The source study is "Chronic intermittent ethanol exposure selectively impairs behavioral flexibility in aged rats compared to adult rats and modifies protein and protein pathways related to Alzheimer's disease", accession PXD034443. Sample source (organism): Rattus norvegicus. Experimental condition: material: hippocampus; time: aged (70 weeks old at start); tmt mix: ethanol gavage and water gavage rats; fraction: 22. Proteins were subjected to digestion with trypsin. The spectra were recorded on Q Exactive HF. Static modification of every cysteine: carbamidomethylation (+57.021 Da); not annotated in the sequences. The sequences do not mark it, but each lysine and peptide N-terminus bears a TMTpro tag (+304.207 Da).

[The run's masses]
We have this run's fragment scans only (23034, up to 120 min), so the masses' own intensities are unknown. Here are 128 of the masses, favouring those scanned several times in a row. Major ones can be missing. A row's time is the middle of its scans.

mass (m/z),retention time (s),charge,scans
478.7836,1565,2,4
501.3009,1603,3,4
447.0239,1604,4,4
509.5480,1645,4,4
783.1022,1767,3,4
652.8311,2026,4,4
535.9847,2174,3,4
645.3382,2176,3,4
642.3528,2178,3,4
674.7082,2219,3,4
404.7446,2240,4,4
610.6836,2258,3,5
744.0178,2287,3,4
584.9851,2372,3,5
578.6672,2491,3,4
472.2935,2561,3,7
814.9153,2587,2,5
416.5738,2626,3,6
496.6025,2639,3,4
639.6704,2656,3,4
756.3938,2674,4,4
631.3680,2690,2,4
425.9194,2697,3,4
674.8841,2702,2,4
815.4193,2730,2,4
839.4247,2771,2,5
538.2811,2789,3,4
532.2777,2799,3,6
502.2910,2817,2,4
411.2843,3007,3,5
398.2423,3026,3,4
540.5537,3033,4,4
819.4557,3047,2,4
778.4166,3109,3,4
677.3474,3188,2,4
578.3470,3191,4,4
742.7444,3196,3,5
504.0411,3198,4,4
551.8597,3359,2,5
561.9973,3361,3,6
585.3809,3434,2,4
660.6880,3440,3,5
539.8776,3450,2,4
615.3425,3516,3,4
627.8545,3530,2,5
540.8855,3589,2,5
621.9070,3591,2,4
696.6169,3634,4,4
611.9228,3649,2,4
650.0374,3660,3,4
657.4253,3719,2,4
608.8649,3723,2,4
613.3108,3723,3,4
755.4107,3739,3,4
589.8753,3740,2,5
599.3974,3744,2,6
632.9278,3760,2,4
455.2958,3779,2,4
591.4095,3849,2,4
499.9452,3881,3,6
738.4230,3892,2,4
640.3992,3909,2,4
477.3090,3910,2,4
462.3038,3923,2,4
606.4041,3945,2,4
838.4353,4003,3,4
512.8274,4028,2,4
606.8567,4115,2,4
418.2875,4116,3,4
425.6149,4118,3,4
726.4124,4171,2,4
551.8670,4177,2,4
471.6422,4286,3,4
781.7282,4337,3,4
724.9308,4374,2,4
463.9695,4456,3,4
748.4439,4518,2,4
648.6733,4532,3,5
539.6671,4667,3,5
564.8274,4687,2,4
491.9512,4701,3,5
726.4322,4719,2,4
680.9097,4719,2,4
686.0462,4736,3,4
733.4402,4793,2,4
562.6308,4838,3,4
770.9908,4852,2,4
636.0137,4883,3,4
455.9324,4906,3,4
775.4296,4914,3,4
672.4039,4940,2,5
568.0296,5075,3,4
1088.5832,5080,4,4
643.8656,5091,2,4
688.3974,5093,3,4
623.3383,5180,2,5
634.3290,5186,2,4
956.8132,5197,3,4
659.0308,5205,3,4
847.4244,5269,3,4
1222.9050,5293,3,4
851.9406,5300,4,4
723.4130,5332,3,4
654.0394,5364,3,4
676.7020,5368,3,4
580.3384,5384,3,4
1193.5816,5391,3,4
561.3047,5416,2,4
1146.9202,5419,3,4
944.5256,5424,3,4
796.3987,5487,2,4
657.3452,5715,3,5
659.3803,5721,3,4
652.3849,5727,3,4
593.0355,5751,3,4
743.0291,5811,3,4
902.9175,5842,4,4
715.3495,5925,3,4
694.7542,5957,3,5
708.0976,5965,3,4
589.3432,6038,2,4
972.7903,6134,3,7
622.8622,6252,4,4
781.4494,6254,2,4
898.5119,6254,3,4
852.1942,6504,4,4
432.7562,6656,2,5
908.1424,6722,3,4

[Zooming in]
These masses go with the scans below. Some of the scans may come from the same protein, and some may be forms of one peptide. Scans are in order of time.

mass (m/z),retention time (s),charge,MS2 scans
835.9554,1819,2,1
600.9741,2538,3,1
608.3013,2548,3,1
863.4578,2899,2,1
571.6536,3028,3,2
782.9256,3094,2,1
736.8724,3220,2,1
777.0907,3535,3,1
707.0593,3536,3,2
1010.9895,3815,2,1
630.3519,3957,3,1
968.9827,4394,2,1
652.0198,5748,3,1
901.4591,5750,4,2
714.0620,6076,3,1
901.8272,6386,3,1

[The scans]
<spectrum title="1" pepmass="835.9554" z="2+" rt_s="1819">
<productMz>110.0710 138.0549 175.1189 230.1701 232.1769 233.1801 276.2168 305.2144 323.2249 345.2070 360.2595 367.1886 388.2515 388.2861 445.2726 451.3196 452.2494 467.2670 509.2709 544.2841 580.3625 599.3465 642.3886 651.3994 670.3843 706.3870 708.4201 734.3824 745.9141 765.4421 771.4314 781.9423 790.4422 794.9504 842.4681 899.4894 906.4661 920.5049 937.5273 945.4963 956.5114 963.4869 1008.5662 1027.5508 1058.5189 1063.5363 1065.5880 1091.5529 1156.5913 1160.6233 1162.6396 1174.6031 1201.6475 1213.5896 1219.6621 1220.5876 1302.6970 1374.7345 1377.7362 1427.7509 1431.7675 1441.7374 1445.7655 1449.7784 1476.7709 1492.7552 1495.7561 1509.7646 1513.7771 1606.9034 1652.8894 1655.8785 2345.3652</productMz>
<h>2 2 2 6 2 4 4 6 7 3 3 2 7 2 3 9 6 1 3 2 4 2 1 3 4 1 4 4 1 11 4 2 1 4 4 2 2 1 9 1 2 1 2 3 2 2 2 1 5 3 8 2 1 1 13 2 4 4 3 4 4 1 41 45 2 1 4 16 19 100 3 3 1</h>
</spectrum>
What each peak is: 451.32 [y1] | 580.36 [y2] | 651.40 [y3] | 708.42 [y4] | 765.44 [y5] | 937.53 [y7] | 1008.57 [y8] | 1065.59 [y9] | 1162.64 [y10] | 1219.66 [y11] | 452.25 [b1] | 509.27 [b2] | 734.38 [b5] | 906.47 [b7] | 963.49 [b8] | 1091.55 [b10] | 1220.59 [b11] | 920.50 [y7-NH3] | 1201.65 [y11-H2O] | 445.27 [b2-CH4SO] | 599.35 [b4-CH4SO] | 670.38 [b5-CH4SO] | 771.43 [b6-CH4SO] | 842.47 [b7-CH4SO] | 899.49 [b8-CH4SO] | 956.51 [b9-CH4SO] | 1027.55 [b10-CH4SO] | 1156.59 [b11-CH4SO] | 706.39 [a5] | 305.21 [whole tag]
Putative peptide: M[Oxidation]GPGATAGGAEK [99%]
From: Ras-related protein Rab-1A (Rab1A, Q6NYB7)

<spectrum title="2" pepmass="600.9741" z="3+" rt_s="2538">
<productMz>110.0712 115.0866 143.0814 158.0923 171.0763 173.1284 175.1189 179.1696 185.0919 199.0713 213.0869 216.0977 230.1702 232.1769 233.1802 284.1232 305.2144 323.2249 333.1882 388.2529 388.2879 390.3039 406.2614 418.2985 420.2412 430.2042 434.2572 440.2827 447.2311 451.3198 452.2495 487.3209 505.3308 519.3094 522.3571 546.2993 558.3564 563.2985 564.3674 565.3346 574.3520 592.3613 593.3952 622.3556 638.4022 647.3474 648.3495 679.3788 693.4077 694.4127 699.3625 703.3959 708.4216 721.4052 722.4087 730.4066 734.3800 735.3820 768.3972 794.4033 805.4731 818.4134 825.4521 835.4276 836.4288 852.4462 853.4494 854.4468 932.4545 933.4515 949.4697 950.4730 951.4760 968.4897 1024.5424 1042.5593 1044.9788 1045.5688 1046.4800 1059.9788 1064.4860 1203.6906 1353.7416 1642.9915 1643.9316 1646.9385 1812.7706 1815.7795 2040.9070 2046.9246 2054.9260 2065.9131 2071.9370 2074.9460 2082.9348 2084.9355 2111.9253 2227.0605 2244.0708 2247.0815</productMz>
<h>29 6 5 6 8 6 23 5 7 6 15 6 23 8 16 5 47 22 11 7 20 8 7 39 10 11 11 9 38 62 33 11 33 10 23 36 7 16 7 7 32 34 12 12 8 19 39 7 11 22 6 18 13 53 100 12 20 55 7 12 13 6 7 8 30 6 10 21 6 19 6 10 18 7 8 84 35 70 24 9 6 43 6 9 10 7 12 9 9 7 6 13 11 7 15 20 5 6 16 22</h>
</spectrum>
What each peak is: 175.12 [y1] | 333.19 [y3] | 447.23 [y4] | 546.30 [y5] | 647.35 [y6] | 734.38 [y7] | 835.43 [y8] | 949.47 [y9] | 418.30 [b1] | 505.33 [b2] | 592.36 [b3] | 721.41 [b4] | 852.45 [b5] | 158.09 [y1-NH3] | 430.20 [y4-NH3] | 487.32 [b2-H2O] | 574.35 [b3-H2O] | 703.40 [b4-H2O] | 390.30 [a1] | 564.37 [a3] | 693.41 [a4] | 305.21 [whole tag]
Putative peptide: LSSEMNTSTVNSAR [99%]
From: Lamin-B1 (Lmnb1, P70615)

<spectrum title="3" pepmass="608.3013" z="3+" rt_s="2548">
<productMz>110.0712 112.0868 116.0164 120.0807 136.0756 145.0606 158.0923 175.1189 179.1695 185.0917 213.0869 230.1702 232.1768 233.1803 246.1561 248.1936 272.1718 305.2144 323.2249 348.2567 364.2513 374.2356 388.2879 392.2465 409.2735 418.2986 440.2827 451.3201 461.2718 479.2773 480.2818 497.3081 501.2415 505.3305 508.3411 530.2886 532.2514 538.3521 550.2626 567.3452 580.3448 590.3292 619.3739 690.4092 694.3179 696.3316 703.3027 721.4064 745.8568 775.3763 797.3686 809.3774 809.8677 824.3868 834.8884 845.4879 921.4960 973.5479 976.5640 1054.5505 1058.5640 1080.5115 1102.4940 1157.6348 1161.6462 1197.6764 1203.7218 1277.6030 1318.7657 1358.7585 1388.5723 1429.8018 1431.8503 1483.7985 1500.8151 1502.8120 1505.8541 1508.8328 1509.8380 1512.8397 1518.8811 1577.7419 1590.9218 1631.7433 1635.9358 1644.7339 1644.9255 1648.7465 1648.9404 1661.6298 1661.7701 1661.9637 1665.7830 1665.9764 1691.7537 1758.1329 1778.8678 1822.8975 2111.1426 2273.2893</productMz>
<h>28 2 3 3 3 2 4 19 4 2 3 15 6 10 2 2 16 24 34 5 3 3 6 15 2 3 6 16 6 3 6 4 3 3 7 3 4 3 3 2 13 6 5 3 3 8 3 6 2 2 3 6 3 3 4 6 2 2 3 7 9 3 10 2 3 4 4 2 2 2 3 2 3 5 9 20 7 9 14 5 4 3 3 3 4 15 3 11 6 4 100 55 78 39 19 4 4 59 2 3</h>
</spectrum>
What each peak is: -
Putative peptide: none found

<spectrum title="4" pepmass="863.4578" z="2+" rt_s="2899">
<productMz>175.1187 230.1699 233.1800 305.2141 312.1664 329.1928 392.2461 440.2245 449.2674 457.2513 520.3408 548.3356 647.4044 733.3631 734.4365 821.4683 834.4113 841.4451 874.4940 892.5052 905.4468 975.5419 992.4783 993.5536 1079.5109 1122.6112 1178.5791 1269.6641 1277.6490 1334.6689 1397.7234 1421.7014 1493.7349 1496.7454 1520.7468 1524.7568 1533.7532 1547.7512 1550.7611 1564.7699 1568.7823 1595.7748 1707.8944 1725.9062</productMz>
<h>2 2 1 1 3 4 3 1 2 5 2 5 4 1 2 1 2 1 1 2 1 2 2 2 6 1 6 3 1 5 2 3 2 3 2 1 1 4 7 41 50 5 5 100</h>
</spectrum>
What each peak is: 175.12 [y1] | 329.19 [y3] | 457.25 [y4] | 733.36 [y6] | 834.41 [y7] | 905.45 [y8] | 992.48 [y9] | 1079.51 [y10] | 1178.58 [y11] | 1277.65 [y12] | 1334.67 [y13] | 392.25 [b1] | 449.27 [b2] | 548.34 [b3] | 647.40 [b4] | 734.44 [b5] | 821.47 [b6] | 892.51 [b7] | 993.55 [b8] | 1269.66 [b10] | 1397.72 [b11] | 312.17 [y3-NH3] | 440.22 [y4-NH3] | 874.49 [b7-H2O] | 975.54 [b8-H2O] | 1122.61 [b9-H2O] | 520.34 [a3] | 1725.91 [precursor] | 305.21 [whole tag]
Putative peptide: SGVVSSATFEQPGR [99%]
From: CDP-diacylglycerol--glycerol-3-phosphate 3-phosphatidyltransferase (Pgs1, A6HL41)

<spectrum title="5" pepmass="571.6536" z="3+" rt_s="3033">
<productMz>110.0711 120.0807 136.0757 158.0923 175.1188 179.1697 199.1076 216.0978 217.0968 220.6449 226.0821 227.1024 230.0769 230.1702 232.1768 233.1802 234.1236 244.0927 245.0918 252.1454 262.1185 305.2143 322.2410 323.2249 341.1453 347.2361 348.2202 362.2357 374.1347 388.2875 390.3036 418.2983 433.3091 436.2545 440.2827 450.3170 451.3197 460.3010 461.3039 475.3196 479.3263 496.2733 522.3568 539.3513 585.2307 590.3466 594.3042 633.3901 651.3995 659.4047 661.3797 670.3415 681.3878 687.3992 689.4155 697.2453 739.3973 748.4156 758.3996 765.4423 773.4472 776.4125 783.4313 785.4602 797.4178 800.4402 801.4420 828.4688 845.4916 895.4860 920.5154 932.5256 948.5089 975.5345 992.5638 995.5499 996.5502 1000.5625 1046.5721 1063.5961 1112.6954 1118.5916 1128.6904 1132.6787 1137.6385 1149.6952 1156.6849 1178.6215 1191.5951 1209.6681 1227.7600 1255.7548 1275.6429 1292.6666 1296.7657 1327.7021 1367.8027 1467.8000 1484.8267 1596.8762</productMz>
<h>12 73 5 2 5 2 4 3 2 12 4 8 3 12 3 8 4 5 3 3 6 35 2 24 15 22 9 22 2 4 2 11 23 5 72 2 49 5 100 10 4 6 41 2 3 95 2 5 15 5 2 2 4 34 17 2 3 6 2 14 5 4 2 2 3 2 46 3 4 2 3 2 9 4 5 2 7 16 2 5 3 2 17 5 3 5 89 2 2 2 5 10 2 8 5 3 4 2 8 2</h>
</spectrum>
What each peak is: 451.32 [y1] | 522.36 [y2] | 651.40 [y3] | 765.44 [y4] | 362.24 [b1] | 461.30 [b2] | 687.40 [b4] | 801.44 [b5] | 948.51 [b6] | 1191.60 [b8] | 633.39 [y3-H2O] | 748.42 [y4-NH3] | 895.49 [y5-NH3] | 783.43 [b5-H2O] | 433.31 [a2] | 659.40 [a4] | 773.45 [a5] | 920.52 [a6] | 341.15 [int(PEN)] | 120.08 [immonium F] | 305.21 [whole tag]
Putative peptide: GVPENFNEAK [98%]
From: Metabotropic glutamate receptor 7 (Grm7, P35400)

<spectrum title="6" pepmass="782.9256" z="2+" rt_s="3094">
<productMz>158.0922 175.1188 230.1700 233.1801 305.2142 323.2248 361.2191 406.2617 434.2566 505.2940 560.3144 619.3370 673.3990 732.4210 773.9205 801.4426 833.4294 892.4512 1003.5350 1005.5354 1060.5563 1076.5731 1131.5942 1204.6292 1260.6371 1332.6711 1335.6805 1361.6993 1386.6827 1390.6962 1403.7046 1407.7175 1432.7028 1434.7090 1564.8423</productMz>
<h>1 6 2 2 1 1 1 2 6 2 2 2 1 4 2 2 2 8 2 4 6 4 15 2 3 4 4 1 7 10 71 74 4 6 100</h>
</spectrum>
What each peak is: 175.12 [y1] | 361.22 [y3] | 560.31 [y5] | 673.40 [y6] | 833.43 [y7] | 1003.54 [y9] | 1060.56 [y10] | 1131.59 [y11] | 434.26 [b1] | 505.29 [b2] | 619.34 [b4] | 732.42 [b5] | 892.45 [b6] | 1005.54 [b7] | 1076.57 [b8] | 1204.63 [b9] | 158.09 [y1-NH3] | 406.26 [a1] | 773.92 [precursor-H2O 2+] | 1564.84 [precursor] | 305.21 [whole tag]
Putative peptide: EAGGLCIAQSVR [99%]
From: Metabotropic glutamate receptor 7 (Grm7, P35400)

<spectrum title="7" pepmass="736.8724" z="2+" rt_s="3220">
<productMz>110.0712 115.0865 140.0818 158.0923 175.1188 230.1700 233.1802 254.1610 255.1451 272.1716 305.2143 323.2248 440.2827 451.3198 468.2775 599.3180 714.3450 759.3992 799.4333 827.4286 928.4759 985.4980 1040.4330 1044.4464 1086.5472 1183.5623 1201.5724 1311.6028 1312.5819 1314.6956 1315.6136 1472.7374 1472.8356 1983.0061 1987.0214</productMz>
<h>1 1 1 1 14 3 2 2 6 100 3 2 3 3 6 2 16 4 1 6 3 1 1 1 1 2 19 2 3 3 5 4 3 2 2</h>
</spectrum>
What each peak is: 175.12 [y1] | 272.17 [y2] | 759.40 [y7] | 468.28 [b1] | 599.32 [b2] | 714.35 [b3] | 827.43 [b4] | 928.48 [b5] | 985.50 [b6] | 1086.55 [b7] | 1201.57 [b8] | 158.09 [y1-NH3] | 254.16 [y2-H2O] | 255.15 [y2-NH3] | 1183.56 [b8-H2O] | 440.28 [a1] | 799.43 [a4] | 1472.74 [precursor] | 305.21 [whole tag]
Putative peptide: YMDITGTDPR [99%]
From: NACHT and WD repeat domain containing 2 (Nwd2, A0A0G2JZT1)

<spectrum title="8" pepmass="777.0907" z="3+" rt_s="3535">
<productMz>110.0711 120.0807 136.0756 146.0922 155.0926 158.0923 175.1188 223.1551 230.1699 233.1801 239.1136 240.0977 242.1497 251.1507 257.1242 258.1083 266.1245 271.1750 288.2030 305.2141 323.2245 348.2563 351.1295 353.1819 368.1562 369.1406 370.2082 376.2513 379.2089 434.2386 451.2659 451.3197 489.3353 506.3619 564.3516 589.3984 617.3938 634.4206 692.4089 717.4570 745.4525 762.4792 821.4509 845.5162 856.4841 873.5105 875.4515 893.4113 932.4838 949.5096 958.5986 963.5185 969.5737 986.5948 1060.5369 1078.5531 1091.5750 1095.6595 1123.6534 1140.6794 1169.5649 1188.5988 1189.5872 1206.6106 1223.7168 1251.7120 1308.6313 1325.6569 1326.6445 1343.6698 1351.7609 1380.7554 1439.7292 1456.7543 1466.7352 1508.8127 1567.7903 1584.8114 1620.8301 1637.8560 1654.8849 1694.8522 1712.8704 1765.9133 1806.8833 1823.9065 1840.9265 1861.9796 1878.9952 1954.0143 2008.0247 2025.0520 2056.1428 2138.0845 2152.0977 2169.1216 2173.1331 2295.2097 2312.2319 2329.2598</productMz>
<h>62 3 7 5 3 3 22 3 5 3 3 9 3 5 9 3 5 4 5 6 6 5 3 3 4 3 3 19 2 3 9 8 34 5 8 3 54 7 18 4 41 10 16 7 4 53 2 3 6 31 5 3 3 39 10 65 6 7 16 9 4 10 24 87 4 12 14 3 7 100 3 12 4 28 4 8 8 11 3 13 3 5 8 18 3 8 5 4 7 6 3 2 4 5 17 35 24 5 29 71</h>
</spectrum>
What each peak is: 175.12 [y1] | 288.20 [y2] | 451.27 [y3] | 564.35 [y4] | 692.41 [y5] | 821.45 [y6] | 949.51 [y7] | 1078.55 [y8] | 1206.61 [y9] | 1343.67 [y10] | 1456.75 [y11] | 1584.81 [y12] | 1712.87 [y13] | 1840.93 [y14] | 1954.01 [y15] | 376.25 [b1] | 489.34 [b2] | 617.39 [b3] | 745.45 [b4] | 873.51 [b5] | 986.59 [b6] | 1123.65 [b7] | 1251.71 [b8] | 1380.76 [b9] | 1508.81 [b10] | 1637.86 [b11] | 1765.91 [b12] | 1879.00 [b13] | 158.09 [y1-NH3] | 271.18 [y2-NH3] | 434.24 [y3-NH3] | 932.48 [y7-NH3] | 1060.54 [y8-H2O] | 1188.60 [y9-H2O] | 1189.59 [y9-NH3] | 1325.66 [y10-H2O] | 1326.64 [y10-NH3] | 1439.73 [y11-NH3] | 1567.79 [y12-NH3] | 1694.85 [y13-H2O] | 1823.91 [y14-NH3] | 856.48 [b5-NH3] | 969.57 [b6-NH3] | 1620.83 [b11-NH3] | 1861.98 [b13-NH3] | 2025.05 [b14-NH3] | 348.26 [a1] | 589.40 [a3] | 717.46 [a4] | 845.52 [a5] | 958.60 [a6] | 1095.66 [a7] | 1223.72 [a8] | 2329.26 [precursor] | 223.16 [int(LH-CO)] | 240.10 [int(QE-H2O)] | 242.15 [int(LQ)] | 251.15 [int(LH)] | 257.12 [int(QQ)] | 258.11 [int(QE)] | 266.12 [int(HQ)] | 370.21 [int(LQQ)] | 379.21 [int(QLH)] | 110.07 [immonium H] | 136.08 [immonium Y] | 305.21 [whole tag]
Putative peptide: ALQQQLHQEQEQLYLR [99%]
From: CDP-diacylglycerol--glycerol-3-phosphate 3-phosphatidyltransferase (Pgs1, A6HL41)

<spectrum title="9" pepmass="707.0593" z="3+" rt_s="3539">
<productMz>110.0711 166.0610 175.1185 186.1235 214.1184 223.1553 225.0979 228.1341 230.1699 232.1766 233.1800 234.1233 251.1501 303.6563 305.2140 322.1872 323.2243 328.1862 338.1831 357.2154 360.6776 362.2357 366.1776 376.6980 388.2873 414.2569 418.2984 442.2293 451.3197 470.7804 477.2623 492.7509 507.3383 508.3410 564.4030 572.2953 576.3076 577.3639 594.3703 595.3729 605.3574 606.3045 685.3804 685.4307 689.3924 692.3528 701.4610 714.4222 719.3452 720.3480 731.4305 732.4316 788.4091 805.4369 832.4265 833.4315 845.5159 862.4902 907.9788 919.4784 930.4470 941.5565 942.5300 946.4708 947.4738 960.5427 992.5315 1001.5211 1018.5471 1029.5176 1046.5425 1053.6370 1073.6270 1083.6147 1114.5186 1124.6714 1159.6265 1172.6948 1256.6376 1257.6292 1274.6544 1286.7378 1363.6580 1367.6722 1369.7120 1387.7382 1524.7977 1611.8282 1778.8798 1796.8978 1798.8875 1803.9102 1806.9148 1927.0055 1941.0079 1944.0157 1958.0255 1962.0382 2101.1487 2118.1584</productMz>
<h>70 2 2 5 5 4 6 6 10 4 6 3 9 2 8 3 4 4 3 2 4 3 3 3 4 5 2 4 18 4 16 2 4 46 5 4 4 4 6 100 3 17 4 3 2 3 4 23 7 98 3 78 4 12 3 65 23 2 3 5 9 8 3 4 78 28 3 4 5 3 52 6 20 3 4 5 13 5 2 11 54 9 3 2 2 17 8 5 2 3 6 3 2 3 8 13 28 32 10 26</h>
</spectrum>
What each peak is: 451.32 [y1] | 508.34 [y2] | 595.37 [y3] | 732.43 [y4] | 845.52 [y5] | 960.54 [y6] | 1073.63 [y7] | 1172.69 [y8] | 1286.74 [y9] | 362.24 [b1] | 477.26 [b2] | 606.30 [b3] | 720.35 [b4] | 833.43 [b5] | 947.47 [b6] | 1046.54 [b7] | 1159.63 [b8] | 1274.65 [b9] | 1387.74 [b10] | 1524.80 [b11] | 1611.83 [b12] | 577.36 [y3-H2O] | 714.42 [y4-H2O] | 414.26 [y5-H2O 2+] | 942.53 [y6-H2O] | 930.45 [b6-NH3] | 1029.52 [b7-NH3] | 1256.64 [b9-H2O] | 1257.63 [b9-NH3] | 692.35 [a4] | 805.44 [a5] | 919.48 [a6] | 1018.55 [a7] | 186.12 [int(NV-CO)] | 214.12 [int(NV)] | 223.16 [int(LH-CO)] | 225.10 [int(HS)] | 228.13 [int(NI)] | 251.15 [int(LH)] | 328.19 [int(VLD)] | 338.18 [int(LHS)] | 366.18 [int(DLH)] | 442.23 [int(NVLD)] | 110.07 [immonium H] | 305.21 [whole tag]
Putative peptide: GDENINVLDLHSGK [99%]
From: NACHT and WD repeat domain containing 2 (Nwd2, A0A0G2JZT1)

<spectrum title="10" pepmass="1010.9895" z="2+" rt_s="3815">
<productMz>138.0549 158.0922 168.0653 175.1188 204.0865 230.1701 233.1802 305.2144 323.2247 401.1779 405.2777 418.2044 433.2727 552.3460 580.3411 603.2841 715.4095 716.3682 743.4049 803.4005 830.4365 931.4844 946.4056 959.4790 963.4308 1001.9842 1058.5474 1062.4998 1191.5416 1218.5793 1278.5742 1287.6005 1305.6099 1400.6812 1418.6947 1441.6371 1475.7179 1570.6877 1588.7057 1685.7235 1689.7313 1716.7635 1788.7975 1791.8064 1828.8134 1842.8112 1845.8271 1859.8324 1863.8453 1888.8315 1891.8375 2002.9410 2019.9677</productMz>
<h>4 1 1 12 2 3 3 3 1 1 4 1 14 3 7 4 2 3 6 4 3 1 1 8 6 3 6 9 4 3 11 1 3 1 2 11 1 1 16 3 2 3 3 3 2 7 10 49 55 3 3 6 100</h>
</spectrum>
What each peak is: 175.12 [y1] | 418.20 [y3] | 603.28 [y5] | 716.37 [y6] | 803.40 [y7] | 963.43 [y8] | 1062.50 [y9] | 1191.54 [y10] | 1278.57 [y11] | 1441.64 [y12] | 1588.71 [y13] | 433.27 [b1] | 580.34 [b2] | 743.40 [b3] | 830.44 [b4] | 959.48 [b5] | 1058.55 [b6] | 1218.58 [b7] | 1305.61 [b8] | 1418.69 [b9] | 1475.72 [b10] | 158.09 [y1-NH3] | 401.18 [y3-NH3] | 946.41 [y8-NH3] | 1570.69 [y13-H2O] | 1287.60 [b8-H2O] | 1400.68 [b9-H2O] | 405.28 [a1] | 552.35 [a2] | 715.41 [a3] | 931.48 [a5] | 1001.98 [precursor-H2O 2+] | 305.21 [whole tag]
Putative peptide: QFYSEVCSLGQQDR [99%]
From: CDP-diacylglycerol--glycerol-3-phosphate 3-phosphatidyltransferase (Pgs1, A6HL41)

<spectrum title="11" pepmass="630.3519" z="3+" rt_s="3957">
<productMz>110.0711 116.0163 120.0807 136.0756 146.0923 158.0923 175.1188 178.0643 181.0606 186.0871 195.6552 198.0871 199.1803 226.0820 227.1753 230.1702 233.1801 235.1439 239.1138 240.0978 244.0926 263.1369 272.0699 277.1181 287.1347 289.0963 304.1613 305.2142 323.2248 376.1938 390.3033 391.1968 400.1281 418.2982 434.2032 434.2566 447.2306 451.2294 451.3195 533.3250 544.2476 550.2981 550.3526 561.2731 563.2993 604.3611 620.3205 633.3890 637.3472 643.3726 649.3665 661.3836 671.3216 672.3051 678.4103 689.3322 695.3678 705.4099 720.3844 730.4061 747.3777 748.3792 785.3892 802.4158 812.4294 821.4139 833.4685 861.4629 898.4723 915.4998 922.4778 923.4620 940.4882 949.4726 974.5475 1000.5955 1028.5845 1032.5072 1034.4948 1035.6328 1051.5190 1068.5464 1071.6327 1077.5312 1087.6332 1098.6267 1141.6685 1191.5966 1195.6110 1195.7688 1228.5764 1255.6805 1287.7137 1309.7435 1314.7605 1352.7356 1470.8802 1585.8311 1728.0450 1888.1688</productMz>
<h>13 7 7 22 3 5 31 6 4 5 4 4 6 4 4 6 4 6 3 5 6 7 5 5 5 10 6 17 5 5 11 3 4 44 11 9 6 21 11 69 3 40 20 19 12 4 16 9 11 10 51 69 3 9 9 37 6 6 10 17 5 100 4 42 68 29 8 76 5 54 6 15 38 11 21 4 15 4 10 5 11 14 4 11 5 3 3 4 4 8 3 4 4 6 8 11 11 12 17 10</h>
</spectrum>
What each peak is: 175.12 [y1] | 376.19 [y3] | 447.23 [y4] | 561.27 [y5] | 689.33 [y6] | 802.42 [y7] | 915.50 [y8] | 1028.58 [y9] | 1141.67 [y10] | 434.26 [b1] | 563.30 [b2] | 620.32 [b3] | 748.38 [b4] | 861.46 [b5] | 974.55 [b6] | 1087.63 [b7] | 158.09 [y1-NH3] | 544.25 [y5-NH3] | 671.32 [y6-H2O] | 672.31 [y6-NH3] | 785.39 [y7-NH3] | 898.47 [y8-NH3] | 720.38 [a4] | 833.47 [a5] | 305.21 [whole tag]
Putative peptide: EEGQLILLQNASNR [99%]
From: 85/88 kDa calcium-independent phospholipase A2 (Pla2g6, P97570)
Probable second peptide in the scan: LDQCQQYVVFER/3 at m/z 630.32, with 304.16 [y2] | 451.23 [y3] | 533.33 [b2] | 550.30 [y4] | 649.37 [y5] | 661.38 [b3] | 812.43 [y6] | 821.41 [b4] | 940.49 [y7] | 949.47 [b5] | 1068.55 [y8] | 1077.53 [b6] | 1228.58 [y9]

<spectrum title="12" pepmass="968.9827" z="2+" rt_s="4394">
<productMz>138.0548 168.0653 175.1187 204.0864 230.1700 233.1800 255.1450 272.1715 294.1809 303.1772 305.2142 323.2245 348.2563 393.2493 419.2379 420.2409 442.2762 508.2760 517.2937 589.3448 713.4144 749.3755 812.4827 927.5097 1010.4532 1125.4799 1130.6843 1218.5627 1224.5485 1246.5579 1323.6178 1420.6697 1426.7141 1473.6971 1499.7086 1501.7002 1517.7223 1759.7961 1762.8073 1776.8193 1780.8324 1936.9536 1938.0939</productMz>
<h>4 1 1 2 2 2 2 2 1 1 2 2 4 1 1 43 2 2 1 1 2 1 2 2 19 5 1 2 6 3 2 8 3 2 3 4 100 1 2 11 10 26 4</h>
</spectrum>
What each peak is: 175.12 [y1] | 272.17 [y2] | 442.28 [y4] | 589.34 [y5] | 749.38 [y6] | 1010.45 [y8] | 1125.48 [y9] | 1224.55 [y10] | 1323.62 [y11] | 1420.67 [y12] | 1517.72 [y13] | 420.24 [b1] | 517.29 [b2] | 713.41 [b4] | 812.48 [b5] | 927.51 [b6] | 255.15 [y2-NH3] | 1499.71 [y13-H2O] | 1936.95 [precursor] | 294.18 [int(PPV)] | 393.25 [int(PPVV)] | 508.28 [int(PPVVD)] | 305.21 [whole tag]
Putative peptide: DPPVVDCTCFGLPR [99%]
From: Vesicular glutamate transporter 1 (Slc17a7, Q62634)

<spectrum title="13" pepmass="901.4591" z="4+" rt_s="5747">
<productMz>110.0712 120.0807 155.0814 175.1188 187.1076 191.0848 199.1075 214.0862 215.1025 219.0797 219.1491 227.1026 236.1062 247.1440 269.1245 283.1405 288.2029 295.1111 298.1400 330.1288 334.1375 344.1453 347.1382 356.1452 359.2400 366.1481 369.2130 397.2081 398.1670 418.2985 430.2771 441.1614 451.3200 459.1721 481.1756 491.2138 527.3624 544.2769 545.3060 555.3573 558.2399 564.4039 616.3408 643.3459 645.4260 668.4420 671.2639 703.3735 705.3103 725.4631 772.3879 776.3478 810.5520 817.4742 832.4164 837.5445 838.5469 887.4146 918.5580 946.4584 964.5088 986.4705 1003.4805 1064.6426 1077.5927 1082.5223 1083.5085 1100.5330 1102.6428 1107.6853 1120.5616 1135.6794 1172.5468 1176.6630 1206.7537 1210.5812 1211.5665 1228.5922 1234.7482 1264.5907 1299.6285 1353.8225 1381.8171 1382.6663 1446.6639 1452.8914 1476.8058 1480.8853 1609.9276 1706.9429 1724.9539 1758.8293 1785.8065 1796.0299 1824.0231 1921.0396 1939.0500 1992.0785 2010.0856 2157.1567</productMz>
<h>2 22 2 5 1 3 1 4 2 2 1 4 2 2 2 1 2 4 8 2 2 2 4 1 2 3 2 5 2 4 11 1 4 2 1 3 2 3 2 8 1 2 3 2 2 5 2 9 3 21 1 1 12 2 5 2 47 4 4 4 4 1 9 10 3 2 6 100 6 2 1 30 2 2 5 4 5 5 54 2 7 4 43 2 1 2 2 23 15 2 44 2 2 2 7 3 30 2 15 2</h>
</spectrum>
What each peak is: 175.12 [y1] | 288.20 [y2] | 359.24 [y3] | 430.28 [y4] | 545.31 [y5] | 616.34 [y6] | 703.37 [y7] | 832.42 [y8] | 946.46 [y9] | 1003.48 [y10] | 1100.53 [y11] | 1228.59 [y12] | 1299.63 [y13] | 1446.66 [y14] | 418.30 [b1] | 555.36 [b2] | 668.44 [b3] | 725.46 [b4] | 838.55 [b5] | 1064.64 [b7] | 1135.68 [b8] | 1234.75 [b9] | 1381.82 [b10] | 1480.89 [b11] | 1609.93 [b12] | 1724.95 [b13] | 1824.02 [b14] | 1939.05 [b15] | 2010.09 [b16] | 2157.16 [b17] | 1082.52 [y11-H2O] | 1083.51 [y11-NH3] | 1210.58 [y12-H2O] | 1211.57 [y12-NH3] | 1382.67 [y14-CH4SO] | 1706.94 [b13-H2O] | 1921.04 [b15-H2O] | 1992.08 [b16-H2O] | 527.36 [a2] | 810.55 [a5] | 1107.69 [a8] | 1206.75 [a9] | 1353.82 [a10] | 1452.89 [a11] | 1796.03 [a14] | 155.08 [int(PG)] | 187.11 [int(DV-CO)] | 191.08 [int(M[Oxidation]A-CO)] | 199.11 [int(PE-CO)] | 215.10 [int(DV)] | 219.08 [int(M[Oxidation]A)] | 219.15 [int(VF-CO)] | 227.10 [int(PE)] | 247.14 [int(VF)] | 269.12 [int(PGN)] | 283.14 [int(QPG)] | 295.11 [int(FM[Oxidation])] | 298.14 [int(PEA)] | 330.13 [int(DVD)] | 334.14 [int(DAF)] | 344.15 [int(VED)] | 347.14 [int(M[Oxidation]AQ)] | 366.15 [int(AFM[Oxidation])] | 397.21 [int(GIPE)] | 398.17 [int(PGNE)] | 459.17 [int(EDVD)] | 481.18 [int(DAFM[Oxidation])] | 491.21 [int(FVED)] | 544.28 [int(PEAVF)] | 643.35 [int(PEAVFV)] | 110.07 [immonium H] | 120.08 [immonium F]
Putative peptide: LHLGIPEAVFVEDVDAFM[Oxidation]AQPGNESADAALR [99%]
From: Prefoldin subunit 3 (Vbp1, A6KU95)

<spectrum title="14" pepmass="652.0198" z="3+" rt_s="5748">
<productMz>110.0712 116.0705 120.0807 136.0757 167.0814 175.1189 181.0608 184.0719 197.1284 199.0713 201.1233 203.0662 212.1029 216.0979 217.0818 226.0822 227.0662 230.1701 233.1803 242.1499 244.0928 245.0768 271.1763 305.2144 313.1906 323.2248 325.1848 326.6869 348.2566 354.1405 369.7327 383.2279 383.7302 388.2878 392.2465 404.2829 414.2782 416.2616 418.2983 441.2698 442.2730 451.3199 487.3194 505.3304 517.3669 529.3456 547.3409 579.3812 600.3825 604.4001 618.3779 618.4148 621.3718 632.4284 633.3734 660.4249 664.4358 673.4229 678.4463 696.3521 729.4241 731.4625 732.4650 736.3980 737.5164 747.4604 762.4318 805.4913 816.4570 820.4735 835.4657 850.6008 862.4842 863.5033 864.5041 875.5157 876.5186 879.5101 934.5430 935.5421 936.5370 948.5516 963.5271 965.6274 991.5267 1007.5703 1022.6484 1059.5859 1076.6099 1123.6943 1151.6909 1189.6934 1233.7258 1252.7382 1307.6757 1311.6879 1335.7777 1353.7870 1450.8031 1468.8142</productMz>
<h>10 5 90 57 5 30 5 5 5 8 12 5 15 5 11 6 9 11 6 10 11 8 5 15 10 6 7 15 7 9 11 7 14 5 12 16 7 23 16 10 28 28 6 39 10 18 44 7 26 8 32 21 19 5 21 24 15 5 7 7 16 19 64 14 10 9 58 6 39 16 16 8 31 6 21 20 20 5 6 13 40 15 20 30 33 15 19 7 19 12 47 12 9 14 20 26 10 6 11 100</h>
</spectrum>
What each peak is: 175.12 [y1] | 416.26 [y4] | 529.35 [y5] | 600.38 [y6] | 729.42 [y7] | 816.46 [y8] | 963.53 [y9] | 418.30 [b1] | 547.34 [b2] | 660.42 [b3] | 747.46 [b4] | 862.48 [b5] | 991.53 [b6] | 271.18 [y2-NH3] | 632.43 [a3] | 242.15 [int(AIG)] | 120.08 [immonium F] | 305.21 [whole tag]
Putative peptide: LEISDEFSEAIGALR [99%]
From: EH domain-containing protein 2 (Ehd2, Q4V8H8)
Probable second peptide in the scan: HPNILQLVDVFVTR/3 at m/z 652.38, with 621.37 [y5] | 736.40 [y6] | 835.47 [y7] | 948.55 [y8] | 1076.61 [y9] | 1189.69 [y10]

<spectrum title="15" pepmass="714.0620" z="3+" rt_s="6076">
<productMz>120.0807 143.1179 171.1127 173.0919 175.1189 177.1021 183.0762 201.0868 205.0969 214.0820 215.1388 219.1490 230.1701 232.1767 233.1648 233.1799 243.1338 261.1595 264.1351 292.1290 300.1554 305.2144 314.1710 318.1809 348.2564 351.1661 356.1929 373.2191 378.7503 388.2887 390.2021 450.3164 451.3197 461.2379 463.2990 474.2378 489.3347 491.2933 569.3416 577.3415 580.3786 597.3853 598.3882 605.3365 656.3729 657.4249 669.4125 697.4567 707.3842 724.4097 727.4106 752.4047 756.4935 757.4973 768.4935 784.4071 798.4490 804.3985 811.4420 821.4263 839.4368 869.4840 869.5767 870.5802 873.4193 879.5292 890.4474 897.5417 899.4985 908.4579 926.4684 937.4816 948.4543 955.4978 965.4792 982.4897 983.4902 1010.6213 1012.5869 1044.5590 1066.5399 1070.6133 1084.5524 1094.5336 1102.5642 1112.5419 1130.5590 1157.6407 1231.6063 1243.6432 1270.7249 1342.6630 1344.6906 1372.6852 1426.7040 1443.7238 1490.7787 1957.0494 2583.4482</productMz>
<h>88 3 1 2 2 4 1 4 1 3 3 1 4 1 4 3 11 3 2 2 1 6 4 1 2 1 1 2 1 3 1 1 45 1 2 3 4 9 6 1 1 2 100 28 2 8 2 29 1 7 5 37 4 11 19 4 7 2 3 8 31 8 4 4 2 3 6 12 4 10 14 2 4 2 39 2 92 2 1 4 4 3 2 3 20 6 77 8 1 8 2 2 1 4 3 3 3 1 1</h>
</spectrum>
What each peak is: 451.32 [y1] | 598.39 [y2] | 697.46 [y3] | 768.49 [y4] | 897.54 [y5] | 1010.62 [y6] | 491.29 [b1] | 605.34 [b2] | 752.40 [b3] | 839.44 [b4] | 926.47 [b5] | 983.49 [b6] | 1130.56 [b7] | 1243.64 [b8] | 1372.69 [b9] | 1443.72 [b10] | 580.38 [y2-H2O] | 879.53 [y5-H2O] | 821.43 [b4-H2O] | 908.46 [b5-H2O] | 965.48 [b6-H2O] | 1112.54 [b7-H2O] | 1426.70 [b10-NH3] | 463.30 [a1] | 577.34 [a2] | 724.41 [a3] | 811.44 [a4] | 955.50 [a6] | 1102.56 [a7] | 1344.69 [a9] | 143.12 [int(AV-CO)] | 171.11 [int(AV)] | 173.09 [int(EA-CO)] | 177.10 [int(GF-CO)] | 183.08 [int(EA-H2O)] | 201.09 [int(EA)] | 205.10 [int(GF)] | 215.14 [int(IE-CO)] | 233.16 [int(FI-CO)] | 243.13 [int(IE)] | 261.16 [int(FI)] | 292.13 [int(SGF)] | 300.16 [int(EAV)] | 314.17 [int(IEA)] | 318.18 [int(GFI)] | 390.20 [int(FIE)] | 461.24 [int(FIEA)] | 120.08 [immonium F] | 305.21 [whole tag]
Putative peptide: WNFSSGFIEAVFK [99%]
From: NACHT and WD repeat domain containing 2 (Nwd2, A0A0G2JZT1)

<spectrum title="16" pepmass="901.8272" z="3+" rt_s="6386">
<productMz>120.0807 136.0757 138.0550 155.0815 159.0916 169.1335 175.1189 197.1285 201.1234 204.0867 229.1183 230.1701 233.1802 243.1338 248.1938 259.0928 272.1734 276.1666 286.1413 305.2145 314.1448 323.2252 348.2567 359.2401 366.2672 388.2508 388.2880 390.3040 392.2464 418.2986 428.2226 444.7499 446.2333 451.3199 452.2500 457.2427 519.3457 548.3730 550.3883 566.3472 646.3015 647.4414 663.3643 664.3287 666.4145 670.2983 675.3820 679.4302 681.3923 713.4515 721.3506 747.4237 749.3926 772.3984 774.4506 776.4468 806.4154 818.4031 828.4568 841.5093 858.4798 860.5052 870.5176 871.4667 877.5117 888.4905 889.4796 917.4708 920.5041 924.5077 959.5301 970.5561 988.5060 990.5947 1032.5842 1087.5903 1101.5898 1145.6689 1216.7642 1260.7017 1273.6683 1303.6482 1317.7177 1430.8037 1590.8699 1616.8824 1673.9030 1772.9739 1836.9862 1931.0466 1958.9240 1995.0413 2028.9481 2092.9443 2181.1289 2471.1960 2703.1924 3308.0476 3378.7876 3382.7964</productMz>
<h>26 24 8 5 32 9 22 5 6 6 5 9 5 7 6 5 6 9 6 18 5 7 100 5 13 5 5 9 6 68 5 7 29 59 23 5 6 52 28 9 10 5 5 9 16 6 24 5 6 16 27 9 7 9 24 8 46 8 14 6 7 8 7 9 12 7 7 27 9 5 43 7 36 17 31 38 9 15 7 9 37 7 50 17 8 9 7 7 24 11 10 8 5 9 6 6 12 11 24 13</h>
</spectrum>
What each peak is: 175.12 [y1] | 359.24 [y3] | 749.39 [y6] | 806.42 [y7] | 1032.58 [y9] | 1145.67 [y10] | 1260.70 [y11] | 1317.72 [y12] | 1430.80 [y13] | 1616.88 [y14] | 418.30 [b1] | 675.38 [b3] | 774.45 [b4] | 888.49 [b5] | 959.53 [b6] | 1087.59 [b7] | 1273.67 [b8] | 871.47 [b5-NH3] | 390.30 [a1] | 286.14 [int(LGD)] | 314.14 [int(NAQ)] | 670.30 [int(PCVNAQ)] | 120.08 [immonium F] | 159.09 [immonium W] | 305.21 [whole tag]
Putative peptide: IPCVNAQWLGDILLGNFEALR [99%]
From: PAX-interacting protein 1 (Paxip1, A0ABK0M0L4)

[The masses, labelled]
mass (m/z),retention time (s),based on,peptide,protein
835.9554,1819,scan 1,M[Oxidation]GPGATAGGAEK,Rab1A
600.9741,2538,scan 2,LSSEMNTSTVNSAR,Lmnb1
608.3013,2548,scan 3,no label,-
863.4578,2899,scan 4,SGVVSSATFEQPGR,Pgs1
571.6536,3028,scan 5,GVPENFNEAK,Grm7
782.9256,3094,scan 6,EAGGLCIAQSVR,Grm7
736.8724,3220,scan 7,YMDITGTDPR,Nwd2
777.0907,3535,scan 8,ALQQQLHQEQEQLYLR,Pgs1
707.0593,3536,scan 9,GDENINVLDLHSGK,Nwd2
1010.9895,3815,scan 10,QFYSEVCSLGQQDR,Pgs1
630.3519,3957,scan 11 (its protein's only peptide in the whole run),EEGQLILLQNASNR,Pla2g6 (rests on one peptide)
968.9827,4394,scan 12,DPPVVDCTCFGLPR,Slc17a7
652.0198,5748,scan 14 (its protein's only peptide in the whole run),LEISDEFSEAIGALR,Ehd2 (rests on one peptide)
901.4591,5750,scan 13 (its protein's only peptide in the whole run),LHLGIPEAVFVEDVDAFM[Oxidation]AQPGNESADAALR,Vbp1 (rests on one peptide)
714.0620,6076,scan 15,WNFSSGFIEAVFK,Nwd2
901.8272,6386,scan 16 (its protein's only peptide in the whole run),IPCVNAQWLGDILLGNFEALR,Paxip1 (rests on one peptide)

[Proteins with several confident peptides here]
- Scans 4, 8 and 10: 3 peptides of CDP-diacylglycerol--glycerol-3-phosphate 3-phosphatidyltransferase (Pgs1, A6HL41). These scans cover residues 435-448 and 507-536 of its 553 residues.
- Scans 5 and 6: 2 peptides of Metabotropic glutamate receptor 7 (Grm7, P35400). These scans cover residues 244-255 and 779-788 of its 915 residues.
- Scans 7, 9 and 15: 3 peptides of NACHT and WD repeat domain containing 2 (Nwd2, A0A0G2JZT1). These scans cover residues 290-299, 1355-1367 and 1556-1569 of its 1754 residues.